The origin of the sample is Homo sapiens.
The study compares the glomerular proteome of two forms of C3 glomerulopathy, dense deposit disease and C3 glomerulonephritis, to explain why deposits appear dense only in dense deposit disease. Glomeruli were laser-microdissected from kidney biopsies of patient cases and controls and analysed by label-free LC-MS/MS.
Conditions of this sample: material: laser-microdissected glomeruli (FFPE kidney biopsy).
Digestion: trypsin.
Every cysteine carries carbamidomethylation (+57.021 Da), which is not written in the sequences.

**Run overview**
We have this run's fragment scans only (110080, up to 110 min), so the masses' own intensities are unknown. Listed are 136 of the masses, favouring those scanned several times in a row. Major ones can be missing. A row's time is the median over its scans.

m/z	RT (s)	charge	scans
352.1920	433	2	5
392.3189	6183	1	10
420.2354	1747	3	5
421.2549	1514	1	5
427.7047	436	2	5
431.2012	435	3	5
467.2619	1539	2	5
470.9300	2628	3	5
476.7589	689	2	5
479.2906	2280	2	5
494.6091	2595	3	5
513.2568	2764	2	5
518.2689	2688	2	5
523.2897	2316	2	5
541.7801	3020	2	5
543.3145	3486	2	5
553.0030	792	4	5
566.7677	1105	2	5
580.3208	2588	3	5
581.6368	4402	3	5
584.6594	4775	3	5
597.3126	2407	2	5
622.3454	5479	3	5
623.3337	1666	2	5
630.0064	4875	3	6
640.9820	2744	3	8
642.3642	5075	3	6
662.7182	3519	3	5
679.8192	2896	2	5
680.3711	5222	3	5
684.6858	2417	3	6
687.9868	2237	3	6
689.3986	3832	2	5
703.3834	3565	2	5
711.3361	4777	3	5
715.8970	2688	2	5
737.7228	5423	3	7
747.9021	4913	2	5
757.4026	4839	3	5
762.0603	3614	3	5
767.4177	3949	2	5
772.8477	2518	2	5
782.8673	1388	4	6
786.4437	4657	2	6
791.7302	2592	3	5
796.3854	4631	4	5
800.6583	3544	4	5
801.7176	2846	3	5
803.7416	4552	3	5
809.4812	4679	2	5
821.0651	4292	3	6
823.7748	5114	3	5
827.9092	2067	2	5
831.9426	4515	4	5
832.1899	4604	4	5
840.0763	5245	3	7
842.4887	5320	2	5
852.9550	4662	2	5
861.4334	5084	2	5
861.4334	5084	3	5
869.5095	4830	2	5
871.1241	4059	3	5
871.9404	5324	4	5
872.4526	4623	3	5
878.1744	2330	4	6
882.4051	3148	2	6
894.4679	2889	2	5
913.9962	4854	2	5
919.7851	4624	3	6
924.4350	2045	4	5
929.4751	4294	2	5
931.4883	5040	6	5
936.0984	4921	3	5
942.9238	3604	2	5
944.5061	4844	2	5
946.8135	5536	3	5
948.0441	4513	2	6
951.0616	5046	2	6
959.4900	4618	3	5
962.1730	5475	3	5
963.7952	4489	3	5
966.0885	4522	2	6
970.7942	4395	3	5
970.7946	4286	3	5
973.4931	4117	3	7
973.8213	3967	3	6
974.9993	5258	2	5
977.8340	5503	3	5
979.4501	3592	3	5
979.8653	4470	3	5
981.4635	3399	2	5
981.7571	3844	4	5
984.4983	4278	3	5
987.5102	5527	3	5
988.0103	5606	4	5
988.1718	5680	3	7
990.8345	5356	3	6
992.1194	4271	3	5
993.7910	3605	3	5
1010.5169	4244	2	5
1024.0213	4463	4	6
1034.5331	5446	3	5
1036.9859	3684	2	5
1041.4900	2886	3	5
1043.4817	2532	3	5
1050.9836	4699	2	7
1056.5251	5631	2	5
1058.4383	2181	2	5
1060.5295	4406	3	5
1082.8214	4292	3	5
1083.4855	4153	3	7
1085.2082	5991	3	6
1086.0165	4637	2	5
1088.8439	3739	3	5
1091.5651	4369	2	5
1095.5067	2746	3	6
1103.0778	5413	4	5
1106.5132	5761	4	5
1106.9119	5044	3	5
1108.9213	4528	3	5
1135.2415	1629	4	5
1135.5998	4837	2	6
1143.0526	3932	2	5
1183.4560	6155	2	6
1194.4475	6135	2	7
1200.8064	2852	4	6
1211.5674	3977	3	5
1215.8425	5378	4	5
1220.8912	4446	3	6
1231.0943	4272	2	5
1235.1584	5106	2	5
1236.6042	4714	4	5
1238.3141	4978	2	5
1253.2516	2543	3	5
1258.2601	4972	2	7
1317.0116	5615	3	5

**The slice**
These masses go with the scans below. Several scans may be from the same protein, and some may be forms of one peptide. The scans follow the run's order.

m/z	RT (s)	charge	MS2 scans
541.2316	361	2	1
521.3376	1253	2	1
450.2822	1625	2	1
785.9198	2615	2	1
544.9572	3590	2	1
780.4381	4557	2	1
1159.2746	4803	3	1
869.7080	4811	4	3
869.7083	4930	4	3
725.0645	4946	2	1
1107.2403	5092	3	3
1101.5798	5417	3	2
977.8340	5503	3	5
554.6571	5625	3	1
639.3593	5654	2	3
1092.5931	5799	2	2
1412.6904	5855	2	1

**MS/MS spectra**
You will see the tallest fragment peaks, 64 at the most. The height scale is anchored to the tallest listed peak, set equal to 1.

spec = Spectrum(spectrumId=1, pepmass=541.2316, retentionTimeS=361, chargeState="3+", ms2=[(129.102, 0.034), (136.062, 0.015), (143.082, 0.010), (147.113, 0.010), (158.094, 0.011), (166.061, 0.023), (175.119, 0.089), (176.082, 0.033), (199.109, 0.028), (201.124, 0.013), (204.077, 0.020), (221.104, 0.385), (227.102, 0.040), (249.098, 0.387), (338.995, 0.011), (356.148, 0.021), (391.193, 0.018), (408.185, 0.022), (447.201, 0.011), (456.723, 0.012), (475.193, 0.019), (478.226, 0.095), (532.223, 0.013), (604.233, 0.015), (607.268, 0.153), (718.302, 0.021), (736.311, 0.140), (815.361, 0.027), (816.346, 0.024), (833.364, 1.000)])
Peaks accounted for: none
Peptide: unknown

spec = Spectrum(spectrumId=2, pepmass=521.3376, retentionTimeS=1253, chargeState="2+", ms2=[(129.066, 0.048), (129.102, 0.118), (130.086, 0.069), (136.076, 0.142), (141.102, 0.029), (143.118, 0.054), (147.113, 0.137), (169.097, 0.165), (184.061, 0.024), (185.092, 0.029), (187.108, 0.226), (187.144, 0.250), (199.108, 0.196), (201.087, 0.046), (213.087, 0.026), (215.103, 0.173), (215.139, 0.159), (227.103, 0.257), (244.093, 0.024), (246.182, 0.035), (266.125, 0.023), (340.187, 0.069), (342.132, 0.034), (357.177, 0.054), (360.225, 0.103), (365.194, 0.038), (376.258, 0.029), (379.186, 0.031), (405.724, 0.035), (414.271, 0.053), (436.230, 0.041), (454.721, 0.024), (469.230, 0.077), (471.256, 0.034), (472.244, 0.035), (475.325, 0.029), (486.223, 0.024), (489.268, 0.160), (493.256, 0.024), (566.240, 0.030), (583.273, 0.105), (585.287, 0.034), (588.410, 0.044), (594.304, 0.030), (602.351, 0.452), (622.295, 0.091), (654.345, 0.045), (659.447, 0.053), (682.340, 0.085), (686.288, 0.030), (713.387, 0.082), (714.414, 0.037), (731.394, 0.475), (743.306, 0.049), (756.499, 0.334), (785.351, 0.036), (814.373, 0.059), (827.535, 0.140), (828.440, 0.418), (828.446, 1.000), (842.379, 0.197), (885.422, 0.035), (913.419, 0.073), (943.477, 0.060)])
Peaks accounted for: 147.113 is y1 +K | 376.258 is y3 +SK(+14.02) | 475.325 is y4 +V | 588.410 is y5 +L | 659.447 is y6 +A | 756.499 is y7 +P | 827.535 is y8 +A | 414.271 is y8(2+) | 215.139 is b2 +TI | 129.102 is y1-18 | 130.086 is y1-17 | 187.144 is a2
Peptide: TIAPALVSK(+14.02)K (fairly confident)
Protein: Alpha-enolase (ENO1, P06733)

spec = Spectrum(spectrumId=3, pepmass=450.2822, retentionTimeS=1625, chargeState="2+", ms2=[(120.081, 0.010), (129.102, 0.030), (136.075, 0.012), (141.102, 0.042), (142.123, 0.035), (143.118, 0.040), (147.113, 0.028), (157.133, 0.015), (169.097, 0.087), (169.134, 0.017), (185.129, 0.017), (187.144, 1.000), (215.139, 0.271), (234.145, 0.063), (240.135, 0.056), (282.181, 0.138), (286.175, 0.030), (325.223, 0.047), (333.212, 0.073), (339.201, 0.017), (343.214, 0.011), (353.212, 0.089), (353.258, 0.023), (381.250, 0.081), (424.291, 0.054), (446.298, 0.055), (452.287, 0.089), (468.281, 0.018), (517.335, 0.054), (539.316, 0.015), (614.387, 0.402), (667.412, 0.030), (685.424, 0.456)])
Against scan 2, this peptide measures about 142.11 Da lighter. The peaks in common include that scan's b2 and y1. Shifted by that mass: scan 2's y3 to 234.145 (y2 here), y4 to 333.212 (y3 here), y5 to 446.298 (y4 here), y6 to 517.335 (y5 here), y7 to 614.387 (y6 here).
Peaks accounted for: 147.113 is y1 +K | 234.145 is y2 +S | 333.212 is y3 +V | 446.298 is y4 +L | 517.335 is y5 +A | 614.387 is y6 +P | 685.424 is y7 +A | 343.214 is y7(2+) | 215.139 is b2 +TI | 286.175 is b3 +A | 129.102 is y1-18 | 667.412 is y7-18 | 187.144 is a2 | 141.102 is AP-28 internal | 157.133 is IA-28 internal | 169.097 is AP internal | 185.129 is IA internal | 240.135 is APA internal | 282.181 is IAP internal | 381.250 is PALV internal | 468.281 is PALVS internal
Peptide: TIAPALVSK (confident)
Protein: Alpha-enolase (ENO1, P06733)

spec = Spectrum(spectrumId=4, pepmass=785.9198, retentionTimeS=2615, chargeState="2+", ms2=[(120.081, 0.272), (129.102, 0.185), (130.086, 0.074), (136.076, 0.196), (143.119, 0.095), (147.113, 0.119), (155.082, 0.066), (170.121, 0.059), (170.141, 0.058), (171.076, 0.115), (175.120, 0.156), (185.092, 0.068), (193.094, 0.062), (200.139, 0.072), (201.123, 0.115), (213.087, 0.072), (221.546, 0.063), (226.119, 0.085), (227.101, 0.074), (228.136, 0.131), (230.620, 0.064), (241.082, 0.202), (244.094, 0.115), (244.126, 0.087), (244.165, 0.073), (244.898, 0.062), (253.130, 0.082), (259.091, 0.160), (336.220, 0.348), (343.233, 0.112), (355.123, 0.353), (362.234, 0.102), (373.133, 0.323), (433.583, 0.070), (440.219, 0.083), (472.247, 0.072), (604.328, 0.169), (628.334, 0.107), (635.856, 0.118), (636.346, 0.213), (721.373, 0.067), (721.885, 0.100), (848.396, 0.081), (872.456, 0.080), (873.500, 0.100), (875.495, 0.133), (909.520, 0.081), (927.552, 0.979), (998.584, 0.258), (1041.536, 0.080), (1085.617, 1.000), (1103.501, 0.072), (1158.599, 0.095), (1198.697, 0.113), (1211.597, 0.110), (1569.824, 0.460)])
Peaks accounted for: 147.113 is y1 +K | 343.233 is y3 +PV | 604.328 is y6 +SSS | 927.552 is y9 +PLI | 998.584 is y10 +A | 1085.617 is y11 +S | 1198.697 is y12 +I | 259.091 is b2 +EE | 373.133 is b3 +N | 129.102 is y1-18 | 130.086 is y1-17 | 241.082 is b2-18 | 355.123 is b3-18 | 185.092 is SP internal | 200.139 is NI-28 internal | 201.123 is IS internal | 228.136 is NI internal | 244.094 is EN internal
Peptide: EENISAPLISSSPVK (confident)
Protein: FERM domain-containing protein 3 (FRMD3, A2A2Y4)

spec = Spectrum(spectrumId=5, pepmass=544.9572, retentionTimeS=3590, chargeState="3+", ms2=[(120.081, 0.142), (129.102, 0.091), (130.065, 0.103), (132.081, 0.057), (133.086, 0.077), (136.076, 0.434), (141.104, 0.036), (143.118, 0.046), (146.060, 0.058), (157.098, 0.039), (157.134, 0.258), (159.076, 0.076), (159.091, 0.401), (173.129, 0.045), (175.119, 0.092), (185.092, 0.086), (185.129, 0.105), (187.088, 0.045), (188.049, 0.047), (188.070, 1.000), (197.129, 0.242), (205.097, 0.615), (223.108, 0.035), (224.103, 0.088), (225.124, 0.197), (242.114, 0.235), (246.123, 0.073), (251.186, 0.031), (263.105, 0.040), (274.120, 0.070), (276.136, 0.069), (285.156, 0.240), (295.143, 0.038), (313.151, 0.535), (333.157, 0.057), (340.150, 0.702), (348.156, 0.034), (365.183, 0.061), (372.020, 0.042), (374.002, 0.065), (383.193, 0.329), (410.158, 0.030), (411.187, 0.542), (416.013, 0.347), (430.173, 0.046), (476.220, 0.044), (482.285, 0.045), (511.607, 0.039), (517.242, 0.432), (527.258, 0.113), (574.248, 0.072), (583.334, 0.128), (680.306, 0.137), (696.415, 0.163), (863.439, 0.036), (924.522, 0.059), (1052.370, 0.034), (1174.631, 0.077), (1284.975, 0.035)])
Peaks accounted for: 175.119 is y1 +R | 482.285 is y4 +GHI | 583.334 is y5 +T | 696.415 is y6 +L | 924.522 is y8 +DI | 1174.631 is y10 +SY | 185.129 is b2 +AL | 527.258 is b5-18 | 157.134 is a2 | 136.076 is immonium Y | 159.091 is immonium W
Peptide: ALSWSYDILTGHIR selected as M+1 (fairly confident)
Protein: FERM domain-containing protein 3 (FRMD3, A2A2Y4)

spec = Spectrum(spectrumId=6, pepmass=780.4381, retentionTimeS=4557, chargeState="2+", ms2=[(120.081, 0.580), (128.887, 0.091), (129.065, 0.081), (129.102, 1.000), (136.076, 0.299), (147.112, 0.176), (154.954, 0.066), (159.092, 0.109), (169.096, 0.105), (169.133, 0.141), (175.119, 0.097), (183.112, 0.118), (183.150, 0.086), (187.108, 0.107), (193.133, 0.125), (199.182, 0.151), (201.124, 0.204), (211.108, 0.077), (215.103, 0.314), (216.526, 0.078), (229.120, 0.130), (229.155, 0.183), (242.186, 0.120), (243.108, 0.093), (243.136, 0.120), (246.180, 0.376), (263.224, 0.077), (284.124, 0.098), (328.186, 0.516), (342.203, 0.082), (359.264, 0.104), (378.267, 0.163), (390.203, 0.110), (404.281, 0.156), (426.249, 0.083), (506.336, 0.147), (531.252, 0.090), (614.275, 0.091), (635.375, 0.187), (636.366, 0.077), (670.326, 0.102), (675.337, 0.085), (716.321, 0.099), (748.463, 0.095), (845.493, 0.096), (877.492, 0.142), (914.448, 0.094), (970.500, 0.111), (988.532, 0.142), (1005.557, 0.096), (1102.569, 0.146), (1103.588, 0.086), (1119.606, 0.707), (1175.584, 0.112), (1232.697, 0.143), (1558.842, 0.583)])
Peaks accounted for: 246.180 is y2 +KV | 359.264 is y3 +L | 506.336 is y4 +F | 635.375 is y5 +E | 748.463 is y6 +I | 877.492 is y7 +E | 1005.557 is y8 +Q | 1119.606 is y9 +N | 1232.697 is y10 +L | 215.103 is b2 +VD | 328.186 is b3 +L | 229.155 is y2-17 | 988.532 is y8-17 | 1102.569 is y9-17 | 187.108 is a2 | 242.186 is LK internal | 243.108 is NQ internal | 342.203 is DLL internal | 390.203 is IEF internal | 120.081 is immonium F
Peptide: VDLLNQEIEFLKV (confident)
Protein: Keratin, type II cytoskeletal 2 epidermal (KRT2, P35908) (or a close relative), a common contaminant

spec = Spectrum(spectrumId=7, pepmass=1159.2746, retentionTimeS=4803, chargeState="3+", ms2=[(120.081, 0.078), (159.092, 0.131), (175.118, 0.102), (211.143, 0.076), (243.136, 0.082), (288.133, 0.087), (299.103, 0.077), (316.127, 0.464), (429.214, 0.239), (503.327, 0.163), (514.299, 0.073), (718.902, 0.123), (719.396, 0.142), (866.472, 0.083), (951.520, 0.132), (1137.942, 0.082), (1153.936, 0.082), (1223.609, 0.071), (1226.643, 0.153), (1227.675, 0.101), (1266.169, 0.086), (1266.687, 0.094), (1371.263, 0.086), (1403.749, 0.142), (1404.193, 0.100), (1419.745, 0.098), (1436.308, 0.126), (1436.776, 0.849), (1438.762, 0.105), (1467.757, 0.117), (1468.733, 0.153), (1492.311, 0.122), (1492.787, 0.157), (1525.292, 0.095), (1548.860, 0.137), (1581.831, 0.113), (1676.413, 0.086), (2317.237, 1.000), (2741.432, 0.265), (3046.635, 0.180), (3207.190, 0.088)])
Peaks accounted for: 175.118 is y1 +R | 503.327 is y4 +SLK | 951.520 is y8 | 1226.643 is y10 +FQ | 1436.776 is y12 +PI | 718.902 is y12(2+) | 1266.169 is y22(2+) | 1403.749 is y24(2+) +QM(+15.99) | 1467.757 is y25(2+) +Q | 316.127 is b2 +WE | 429.214 is b3 +L | 1419.745 is y12-17 | 288.133 is a2 | 211.143 is PI internal | 120.081 is immonium F | 159.092 is immonium W
Peptide: WELLQQM(+15.99)NVGTRPIN(+0.98)LEPIFQGYIDSLKR (doubtful); WELLQQM(+15.99)N(+0.98)VGTRPINLEPIFQGYIDSLKR (doubtful); WELLQ(+0.98)QM(+15.99)NVGTRPINLEPIFQGYIDSLKR (doubtful); WELLQQ(+0.98)M(+15.99)NVGTRPINLEPIFQGYIDSLKR (doubtful)
Protein: Keratin, type II cytoskeletal 2 epidermal (KRT2, P35908) (or a close relative), a common contaminant, if the peptide is right

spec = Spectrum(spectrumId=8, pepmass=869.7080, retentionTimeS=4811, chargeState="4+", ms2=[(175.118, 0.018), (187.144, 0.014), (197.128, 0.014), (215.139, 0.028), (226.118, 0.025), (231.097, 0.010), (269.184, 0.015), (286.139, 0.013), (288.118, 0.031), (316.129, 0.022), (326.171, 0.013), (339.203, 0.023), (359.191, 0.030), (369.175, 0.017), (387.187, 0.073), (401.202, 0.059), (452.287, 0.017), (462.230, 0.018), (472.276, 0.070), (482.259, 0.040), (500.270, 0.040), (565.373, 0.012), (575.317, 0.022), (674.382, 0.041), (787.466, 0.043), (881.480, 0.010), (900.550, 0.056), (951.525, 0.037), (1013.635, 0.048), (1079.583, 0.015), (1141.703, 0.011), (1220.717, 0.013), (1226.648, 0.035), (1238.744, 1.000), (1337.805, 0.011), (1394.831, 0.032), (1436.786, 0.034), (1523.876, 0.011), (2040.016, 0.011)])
Peaks accounted for: 175.118 is y1 +R | 951.525 is y8 | 1079.583 is y9 +Q | 1226.648 is y10 +F | 1436.786 is y12 +PI | 316.129 is b2 +WE | 2040.016 is b17
Peptide: WELLQQM(+15.99)N(+0.98)VGTRPINLEPIFQGYIDSLKR (doubtful); WELLQQM(+15.99)NVGTRPIN(+0.98)LEPIFQGYIDSLKR (doubtful); WELLQ(+0.98)QM(+15.99)NVGTRPINLEPIFQGYIDSLKR (doubtful); WELLQQ(+0.98)M(+15.99)NVGTRPINLEPIFQGYIDSLKR (doubtful)
Protein: Keratin, type II cytoskeletal 2 epidermal (KRT2, P35908) (or a close relative), a common contaminant, if the peptide is right

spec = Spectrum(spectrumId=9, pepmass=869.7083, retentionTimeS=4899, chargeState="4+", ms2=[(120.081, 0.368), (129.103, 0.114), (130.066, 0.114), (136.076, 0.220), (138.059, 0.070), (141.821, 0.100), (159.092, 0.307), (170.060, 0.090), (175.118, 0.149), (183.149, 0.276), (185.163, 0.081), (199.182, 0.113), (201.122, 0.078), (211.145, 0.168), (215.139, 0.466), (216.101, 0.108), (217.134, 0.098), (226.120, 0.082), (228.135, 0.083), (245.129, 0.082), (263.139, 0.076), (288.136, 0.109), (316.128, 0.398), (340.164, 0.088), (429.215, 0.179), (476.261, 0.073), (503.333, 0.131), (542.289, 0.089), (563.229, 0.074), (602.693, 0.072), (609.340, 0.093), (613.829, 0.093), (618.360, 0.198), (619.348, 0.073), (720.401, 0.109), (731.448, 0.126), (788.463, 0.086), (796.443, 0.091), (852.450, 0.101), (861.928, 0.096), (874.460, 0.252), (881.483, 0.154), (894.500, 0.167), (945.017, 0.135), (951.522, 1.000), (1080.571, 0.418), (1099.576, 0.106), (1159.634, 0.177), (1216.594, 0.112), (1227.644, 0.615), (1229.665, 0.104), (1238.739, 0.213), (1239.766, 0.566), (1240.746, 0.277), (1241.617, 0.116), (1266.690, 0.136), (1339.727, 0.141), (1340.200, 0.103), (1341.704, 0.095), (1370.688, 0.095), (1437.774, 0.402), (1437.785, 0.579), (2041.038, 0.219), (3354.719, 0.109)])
Peaks accounted for: 175.118 is y1 +R | 503.333 is y4 +SLK | 618.360 is y5 +D | 731.448 is y6 +I | 894.500 is y7 +Y | 951.522 is y8 +G | 476.261 is y8(2+) | 1080.571 is y9 +Q(+0.98) | 1227.644 is y10 +F | 1437.774 is y12 +PI | 1159.634 is y20(2+) | 1339.727 is y23(2+) +M(+15.99)NV | 316.128 is b2 +WE | 429.215 is b3 +L | 542.289 is b4 +L | 945.017 is y16-18(2+) | 288.136 is a2 | 183.149 is PI-28 internal | 201.122 is SL internal | 211.145 is PI internal | 228.135 is IN internal | 120.081 is immonium F | 136.076 is immonium Y | 159.092 is immonium W
Peptide: WELLQQM(+15.99)NVGTRPINLEPIFQ(+0.98)GYIDSLKR (confident)
Protein: Keratin, type II cytoskeletal 2 epidermal (KRT2, P35908) (or a close relative), a common contaminant

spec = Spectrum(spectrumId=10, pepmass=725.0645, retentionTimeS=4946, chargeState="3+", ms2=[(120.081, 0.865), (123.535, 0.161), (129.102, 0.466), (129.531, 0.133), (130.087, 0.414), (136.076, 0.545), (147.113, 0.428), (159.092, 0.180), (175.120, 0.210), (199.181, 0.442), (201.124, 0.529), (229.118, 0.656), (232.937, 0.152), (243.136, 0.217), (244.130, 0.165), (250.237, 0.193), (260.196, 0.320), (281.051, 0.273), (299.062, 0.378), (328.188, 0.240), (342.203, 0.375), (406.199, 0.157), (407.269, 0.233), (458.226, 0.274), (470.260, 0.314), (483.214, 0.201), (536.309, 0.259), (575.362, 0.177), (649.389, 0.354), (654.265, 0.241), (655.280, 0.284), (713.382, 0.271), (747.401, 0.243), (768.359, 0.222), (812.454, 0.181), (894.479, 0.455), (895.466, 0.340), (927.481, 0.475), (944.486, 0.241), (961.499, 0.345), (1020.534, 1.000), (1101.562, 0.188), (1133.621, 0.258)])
Peaks accounted for: 147.113 is y1 +K | 260.196 is y2 +L | 407.269 is y3 +F | 536.309 is y4 +E | 649.389 is y5 +I | 1020.534 is y8 +NQE | 1133.621 is y9 +L | 229.118 is b2 +VE | 342.203 is b3 +L | 470.260 is b4 +Q | 713.382 is b6 +SK(+27.99) | 812.454 is b7 +V | 927.481 is b8 +D | 129.102 is y1-18 | 130.087 is y1-17 | 201.124 is a2 | 243.136 is EL internal | 244.130 is SK(+27.99) internal | 328.188 is VDL internal | 458.226 is ELQS internal | 120.081 is immonium F
Peptide: VELQSK(+27.99)VDLLNQEIEFLK (fairly confident)
Protein: Keratin, type II cytoskeletal 2 epidermal (KRT2, P35908) (or a close relative), a common contaminant

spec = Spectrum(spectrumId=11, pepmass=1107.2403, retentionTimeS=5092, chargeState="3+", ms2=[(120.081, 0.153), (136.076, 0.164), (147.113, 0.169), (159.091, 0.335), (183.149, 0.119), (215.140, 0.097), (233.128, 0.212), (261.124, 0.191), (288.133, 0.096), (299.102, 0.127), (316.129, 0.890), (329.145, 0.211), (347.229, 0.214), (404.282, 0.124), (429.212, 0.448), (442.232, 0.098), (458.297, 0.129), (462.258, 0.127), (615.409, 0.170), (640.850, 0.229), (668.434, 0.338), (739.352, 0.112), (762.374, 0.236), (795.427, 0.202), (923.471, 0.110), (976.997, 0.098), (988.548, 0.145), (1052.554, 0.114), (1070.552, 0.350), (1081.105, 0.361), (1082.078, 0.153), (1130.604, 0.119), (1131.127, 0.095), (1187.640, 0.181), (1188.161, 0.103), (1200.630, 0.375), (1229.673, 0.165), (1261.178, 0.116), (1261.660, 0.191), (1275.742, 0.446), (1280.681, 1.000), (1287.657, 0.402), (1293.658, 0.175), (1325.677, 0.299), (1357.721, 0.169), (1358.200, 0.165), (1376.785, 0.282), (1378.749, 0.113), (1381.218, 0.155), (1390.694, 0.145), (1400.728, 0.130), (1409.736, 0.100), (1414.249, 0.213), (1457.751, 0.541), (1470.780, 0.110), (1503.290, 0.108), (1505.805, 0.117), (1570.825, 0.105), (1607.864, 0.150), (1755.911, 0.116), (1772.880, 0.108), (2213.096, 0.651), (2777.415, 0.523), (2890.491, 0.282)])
Peaks accounted for: 147.113 is y1 +K | 347.229 is y3 +SL | 462.258 is y4 +D | 795.427 is y7 +GYI | 923.471 is y8 +Q | 1070.552 is y9 +F | 1280.681 is y11 +PI | 640.850 is y11(2+) | 1409.736 is y12 +E | 1081.105 is y19(2+) | 1130.604 is y20(2+) +V | 1187.640 is y21(2+) +N | 1261.178 is y22(2+) +M(+15.99) | 1325.677 is y23(2+) +Q(+0.98) | 316.129 is b2 +WE | 429.212 is b3 +L | 1052.554 is y9-18 | 1505.805 is y13-17 | 1381.218 is y24-17(2+) | 288.133 is a2 | 120.081 is immonium F | 136.076 is immonium Y | 159.091 is immonium W
Peptide: WELLQQ(+0.98)M(+15.99)NVGTRPINLEPIFQGYIDSLK (doubtful); WELLQQM(+15.99)N(+0.98)VGTRPINLEPIFQGYIDSLK (doubtful)
Protein: Keratin, type II cytoskeletal 2 epidermal (KRT2, P35908) (or a close relative), a common contaminant, if the peptide is right

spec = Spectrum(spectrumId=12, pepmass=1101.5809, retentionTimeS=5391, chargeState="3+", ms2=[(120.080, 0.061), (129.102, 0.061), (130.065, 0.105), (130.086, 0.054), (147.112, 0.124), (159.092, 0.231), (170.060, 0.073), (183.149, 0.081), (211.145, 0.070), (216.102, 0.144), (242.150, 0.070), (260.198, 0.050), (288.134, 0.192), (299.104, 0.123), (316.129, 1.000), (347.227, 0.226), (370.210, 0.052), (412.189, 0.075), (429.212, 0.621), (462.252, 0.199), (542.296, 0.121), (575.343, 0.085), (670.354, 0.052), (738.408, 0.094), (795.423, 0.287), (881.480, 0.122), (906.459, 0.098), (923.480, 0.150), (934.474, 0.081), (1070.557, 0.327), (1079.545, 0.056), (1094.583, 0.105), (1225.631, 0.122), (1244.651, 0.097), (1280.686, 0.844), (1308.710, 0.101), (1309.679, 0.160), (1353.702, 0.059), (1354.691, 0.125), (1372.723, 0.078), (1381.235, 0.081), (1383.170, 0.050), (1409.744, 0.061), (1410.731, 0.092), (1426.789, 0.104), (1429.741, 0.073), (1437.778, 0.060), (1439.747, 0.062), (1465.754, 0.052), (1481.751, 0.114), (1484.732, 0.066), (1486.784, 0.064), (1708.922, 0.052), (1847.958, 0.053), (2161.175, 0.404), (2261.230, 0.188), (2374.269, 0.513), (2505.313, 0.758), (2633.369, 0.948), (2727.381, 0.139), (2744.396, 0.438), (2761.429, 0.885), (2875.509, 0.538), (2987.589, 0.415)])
Relative to scan 9, this peptide measures about 173.08 Da lighter. Shared peaks include that scan's b2, b3 and b4.
Peaks accounted for: 147.112 is y1 +K | 260.198 is y2 +L | 347.227 is y3 +S | 462.252 is y4 +D | 575.343 is y5 +I | 738.408 is y6 +Y | 795.423 is y7 +G | 923.480 is y8 +Q | 1070.557 is y9 +F | 1280.686 is y11 +PI | 1409.744 is y12 +E | 2161.175 is y19 | 2374.269 is y21 +NV | 2505.313 is y22 +M | 2633.369 is y23 +Q | 2761.429 is y24 +Q | 1381.235 is y24(2+) | 1437.778 is y25(2+) +L | 2987.589 is y26 +L | 316.129 is b2 +WE | 429.212 is b3 +L | 542.296 is b4 +L | 670.354 is b5 +Q | 129.102 is y1-18 | 130.086 is y1-17 | 906.459 is y8-17 | 1244.651 is y22-17(2+) | 2744.396 is y24-17 | 288.134 is a2 | 183.149 is PI-28 internal | 211.145 is PI internal | 242.150 is LQ internal | 370.210 is LQQ internal | 120.080 is immonium F | 159.092 is immonium W
Peptide: WELLQQMNVGTRPINLEPIFQGYIDSLK (confident)
Protein: Keratin, type II cytoskeletal 2 epidermal (KRT2, P35908) (or a close relative), a common contaminant

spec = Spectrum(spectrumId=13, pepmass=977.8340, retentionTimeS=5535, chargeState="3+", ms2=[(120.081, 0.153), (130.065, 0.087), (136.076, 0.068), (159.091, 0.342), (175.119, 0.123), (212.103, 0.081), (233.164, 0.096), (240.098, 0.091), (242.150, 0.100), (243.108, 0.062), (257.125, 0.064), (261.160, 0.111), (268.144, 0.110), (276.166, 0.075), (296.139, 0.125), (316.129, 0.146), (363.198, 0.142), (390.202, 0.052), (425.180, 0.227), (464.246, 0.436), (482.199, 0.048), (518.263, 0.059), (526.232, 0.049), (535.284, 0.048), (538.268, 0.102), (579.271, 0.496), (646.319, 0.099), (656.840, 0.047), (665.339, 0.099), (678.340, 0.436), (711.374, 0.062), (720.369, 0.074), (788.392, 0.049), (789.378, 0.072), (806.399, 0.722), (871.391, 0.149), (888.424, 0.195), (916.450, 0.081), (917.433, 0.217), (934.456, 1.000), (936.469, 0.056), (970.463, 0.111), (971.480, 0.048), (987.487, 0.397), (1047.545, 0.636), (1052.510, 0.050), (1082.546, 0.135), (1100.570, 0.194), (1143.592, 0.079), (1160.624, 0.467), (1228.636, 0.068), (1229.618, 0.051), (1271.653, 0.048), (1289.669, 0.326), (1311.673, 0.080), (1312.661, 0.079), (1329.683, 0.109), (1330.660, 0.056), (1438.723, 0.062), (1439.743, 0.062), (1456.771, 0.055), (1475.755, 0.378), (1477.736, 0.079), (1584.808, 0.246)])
Peaks accounted for: 175.119 is y1 +R | 276.166 is y2 +T | 1143.592 is y19(2+) | 1271.653 is y21(2+) +QQ | 261.160 is b2 +FL | 390.202 is b3 +E | 518.263 is b4 +Q | 646.319 is b5 +Q | 888.424 is b7 +NQ | 987.487 is b8 +V | 1100.570 is b9 +L | 1228.636 is b10 +Q | 1329.683 is b11 +T | 1584.808 is y13-18 | 871.391 is b7-17 | 970.463 is b8-17 | 1082.546 is b9-18 | 1311.673 is b11-18 | 1312.661 is b11-17 | 1439.743 is b12-18 | 233.164 is a2 | 120.081 is immonium F | 159.091 is immonium W
Peptide: FLEQQNQVLQTKWELLQQMNVGTR (leaning)
Protein: Keratin, type II cytoskeletal 2 epidermal (KRT2, P35908) (or a close relative), a common contaminant, if the peptide is right

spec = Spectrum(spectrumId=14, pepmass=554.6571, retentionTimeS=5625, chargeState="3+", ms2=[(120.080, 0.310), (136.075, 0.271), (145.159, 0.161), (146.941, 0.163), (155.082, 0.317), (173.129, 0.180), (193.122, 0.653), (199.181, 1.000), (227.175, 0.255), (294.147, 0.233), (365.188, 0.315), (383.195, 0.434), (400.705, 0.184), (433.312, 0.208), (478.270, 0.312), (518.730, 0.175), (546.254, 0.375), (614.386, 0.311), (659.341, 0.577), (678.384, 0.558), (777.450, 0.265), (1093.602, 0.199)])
Peaks accounted for: 294.147 is y2 +M(+15.99)K | 365.188 is y3 +A | 478.270 is y4 +I | 678.384 is y6 +SI | 777.450 is y7 +V | 227.175 is b2 +LI | 614.386 is y6-64 | 199.181 is a2 | 155.082 is PG internal | 546.254 is PGVEY internal | 659.341 is PGVEYL internal | 136.075 is immonium Y
Peptide: LIPGVEYLVSIIAM(+15.99)K (fairly confident)
Protein: Tenascin (TNC, P24821)

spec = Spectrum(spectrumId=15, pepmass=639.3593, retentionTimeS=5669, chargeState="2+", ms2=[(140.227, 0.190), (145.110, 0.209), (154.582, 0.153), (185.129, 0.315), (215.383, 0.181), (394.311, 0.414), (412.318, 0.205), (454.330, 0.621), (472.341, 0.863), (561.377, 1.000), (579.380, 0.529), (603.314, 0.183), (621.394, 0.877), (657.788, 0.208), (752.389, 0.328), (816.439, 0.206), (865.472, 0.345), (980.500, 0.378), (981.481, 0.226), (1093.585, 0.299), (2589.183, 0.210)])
Peaks accounted for: 752.389 is y6 | 865.472 is y7 +L | 980.500 is y8 +D | 1093.585 is y9 +L | 185.129 is b2 +LA
Peptide: LALDLEIATYR (fairly confident)
Protein: Keratin, type II cytoskeletal 1 (KRT1, P04264) (or a close relative), a common contaminant

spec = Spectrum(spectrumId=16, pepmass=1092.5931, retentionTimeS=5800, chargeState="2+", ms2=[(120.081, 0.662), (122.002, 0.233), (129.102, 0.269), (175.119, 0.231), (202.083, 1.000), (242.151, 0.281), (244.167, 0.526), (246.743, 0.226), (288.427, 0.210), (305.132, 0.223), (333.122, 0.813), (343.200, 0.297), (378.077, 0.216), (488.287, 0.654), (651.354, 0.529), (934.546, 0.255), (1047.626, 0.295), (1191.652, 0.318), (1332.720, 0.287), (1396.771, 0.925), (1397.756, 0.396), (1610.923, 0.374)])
Peaks accounted for: 244.167 is y2 +PK | 488.287 is y4 +PF | 651.354 is y5 +Y | 934.546 is y8 +GLL | 1047.626 is y9 +I | 1396.771 is y12 +FTT | 1610.923 is y14 +TI | 202.083 is b2 +SN | 333.122 is b3 +M | 129.102 is y1-18 | 305.132 is a3 | 242.151 is IQ internal | 343.200 is IQT internal | 120.081 is immonium F
Peptide: SNMIQTIFTTIGLLYPFPK (confident)
Protein: Tenascin (TNC, P24821)

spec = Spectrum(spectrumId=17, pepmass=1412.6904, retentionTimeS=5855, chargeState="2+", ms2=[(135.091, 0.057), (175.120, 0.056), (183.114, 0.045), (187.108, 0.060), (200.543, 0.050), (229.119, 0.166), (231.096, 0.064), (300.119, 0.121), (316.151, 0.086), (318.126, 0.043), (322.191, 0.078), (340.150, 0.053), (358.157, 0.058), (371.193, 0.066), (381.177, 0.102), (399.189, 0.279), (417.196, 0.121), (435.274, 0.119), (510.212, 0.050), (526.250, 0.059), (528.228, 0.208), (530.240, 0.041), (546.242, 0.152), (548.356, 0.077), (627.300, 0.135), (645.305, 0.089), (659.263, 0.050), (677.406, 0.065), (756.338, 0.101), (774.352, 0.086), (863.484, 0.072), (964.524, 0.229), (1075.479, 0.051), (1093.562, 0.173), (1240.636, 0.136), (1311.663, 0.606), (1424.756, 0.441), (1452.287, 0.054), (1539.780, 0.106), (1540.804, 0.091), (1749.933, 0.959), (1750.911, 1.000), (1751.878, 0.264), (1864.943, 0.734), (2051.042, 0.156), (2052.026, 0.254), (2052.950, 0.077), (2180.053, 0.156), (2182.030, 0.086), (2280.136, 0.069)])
Peaks accounted for: 175.120 is y1 +R | 322.191 is y2 +F | 435.274 is y3 +I | 548.356 is y4 +I | 677.406 is y5 +E | 863.484 is y6 +W | 964.524 is y7 +T | 1093.562 is y8 +E | 1240.636 is y9 +F | 1311.663 is y10 +A | 1424.756 is y11 +I | 1539.780 is y12 +D | 1749.933 is y14 +PL | 1864.943 is y15 +D | 2051.042 is y16 +W | 2180.053 is y17 +E | 231.096 is b2 +ET | 318.126 is b3 +S | 417.196 is b4 +V | 546.242 is b5 +E | 645.305 is b6 +V | 774.352 is b7 +E | 300.119 is b3-18 | 399.189 is b4-18 | 528.228 is b5-18 | 627.300 is b6-18 | 756.338 is b7-18 | 187.108 is SV internal | 229.119 is VE internal | 316.151 is SVE internal
Peptide: ETSVEVEWDPLDIAFETWEIIFR (confident)
Protein: Tenascin (TNC, P24821)

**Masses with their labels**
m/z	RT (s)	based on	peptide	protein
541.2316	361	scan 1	unassigned	-
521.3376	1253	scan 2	TIAPALVSK(+14.02)K	ENO1
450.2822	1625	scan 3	TIAPALVSK	ENO1
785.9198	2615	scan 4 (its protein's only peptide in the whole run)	EENISAPLISSSPVK	FRMD3 (rests on one peptide)
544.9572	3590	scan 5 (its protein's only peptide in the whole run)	ALSWSYDILTGHIR selected as M+1	FRMD3 (rests on one peptide)
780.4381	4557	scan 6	VDLLNQEIEFLKV	KRT2 (or a close relative), a contaminant
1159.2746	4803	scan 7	WELLQQM(+15.99)NVGTRPIN(+0.98)LEPIFQGYIDSLKR (only a guess)	KRT2 (or a close relative), a contaminant, if the peptide is right
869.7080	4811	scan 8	WELLQQM(+15.99)N(+0.98)VGTRPINLEPIFQGYIDSLKR (only a guess)	KRT2 (or a close relative), a contaminant, if the peptide is right
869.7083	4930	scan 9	WELLQQM(+15.99)NVGTRPINLEPIFQ(+0.98)GYIDSLKR	KRT2 (or a close relative), a contaminant
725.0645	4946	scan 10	VELQSK(+27.99)VDLLNQEIEFLK	KRT2 (or a close relative), a contaminant
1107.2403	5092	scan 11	WELLQQ(+0.98)M(+15.99)NVGTRPINLEPIFQGYIDSLK (only a guess)	KRT2 (or a close relative), a contaminant, if the peptide is right
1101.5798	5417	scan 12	WELLQQMNVGTRPINLEPIFQGYIDSLK	KRT2 (or a close relative), a contaminant
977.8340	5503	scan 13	FLEQQNQVLQTKWELLQQMNVGTR (uncertain)	KRT2 (or a close relative), a contaminant, if the peptide is right
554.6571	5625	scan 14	LIPGVEYLVSIIAM(+15.99)K	TNC
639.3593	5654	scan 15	LALDLEIATYR	KRT1 (or a close relative), a contaminant
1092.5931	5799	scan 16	SNMIQTIFTTIGLLYPFPK	TNC
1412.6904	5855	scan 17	ETSVEVEWDPLDIAFETWEIIFR	TNC

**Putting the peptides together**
- Scans 2 and 3: 2 peptides of Alpha-enolase (ENO1, P06733). These scans cover residues 72-81 of its 434 residues.
- Scans 4 and 5: 2 peptides of FERM domain-containing protein 3 (FRMD3, A2A2Y4). These scans cover residues 405-419 and 507-520 of its 597 residues.
- Scans 6, 9, 10 and 12: 4 peptides of Keratin, type II cytoskeletal 2 epidermal (KRT2, P35908), a common contaminant. These scans cover residues 210-238 and 297-315 of its 639 residues. Scans 7, 8, 11 and 13 may belong here too.
- Scans 14, 16 and 17: 3 peptides of Tenascin (TNC, P24821). These scans cover residues 725-747, 1769-1783 and 1964-1982 of its 2201 residues.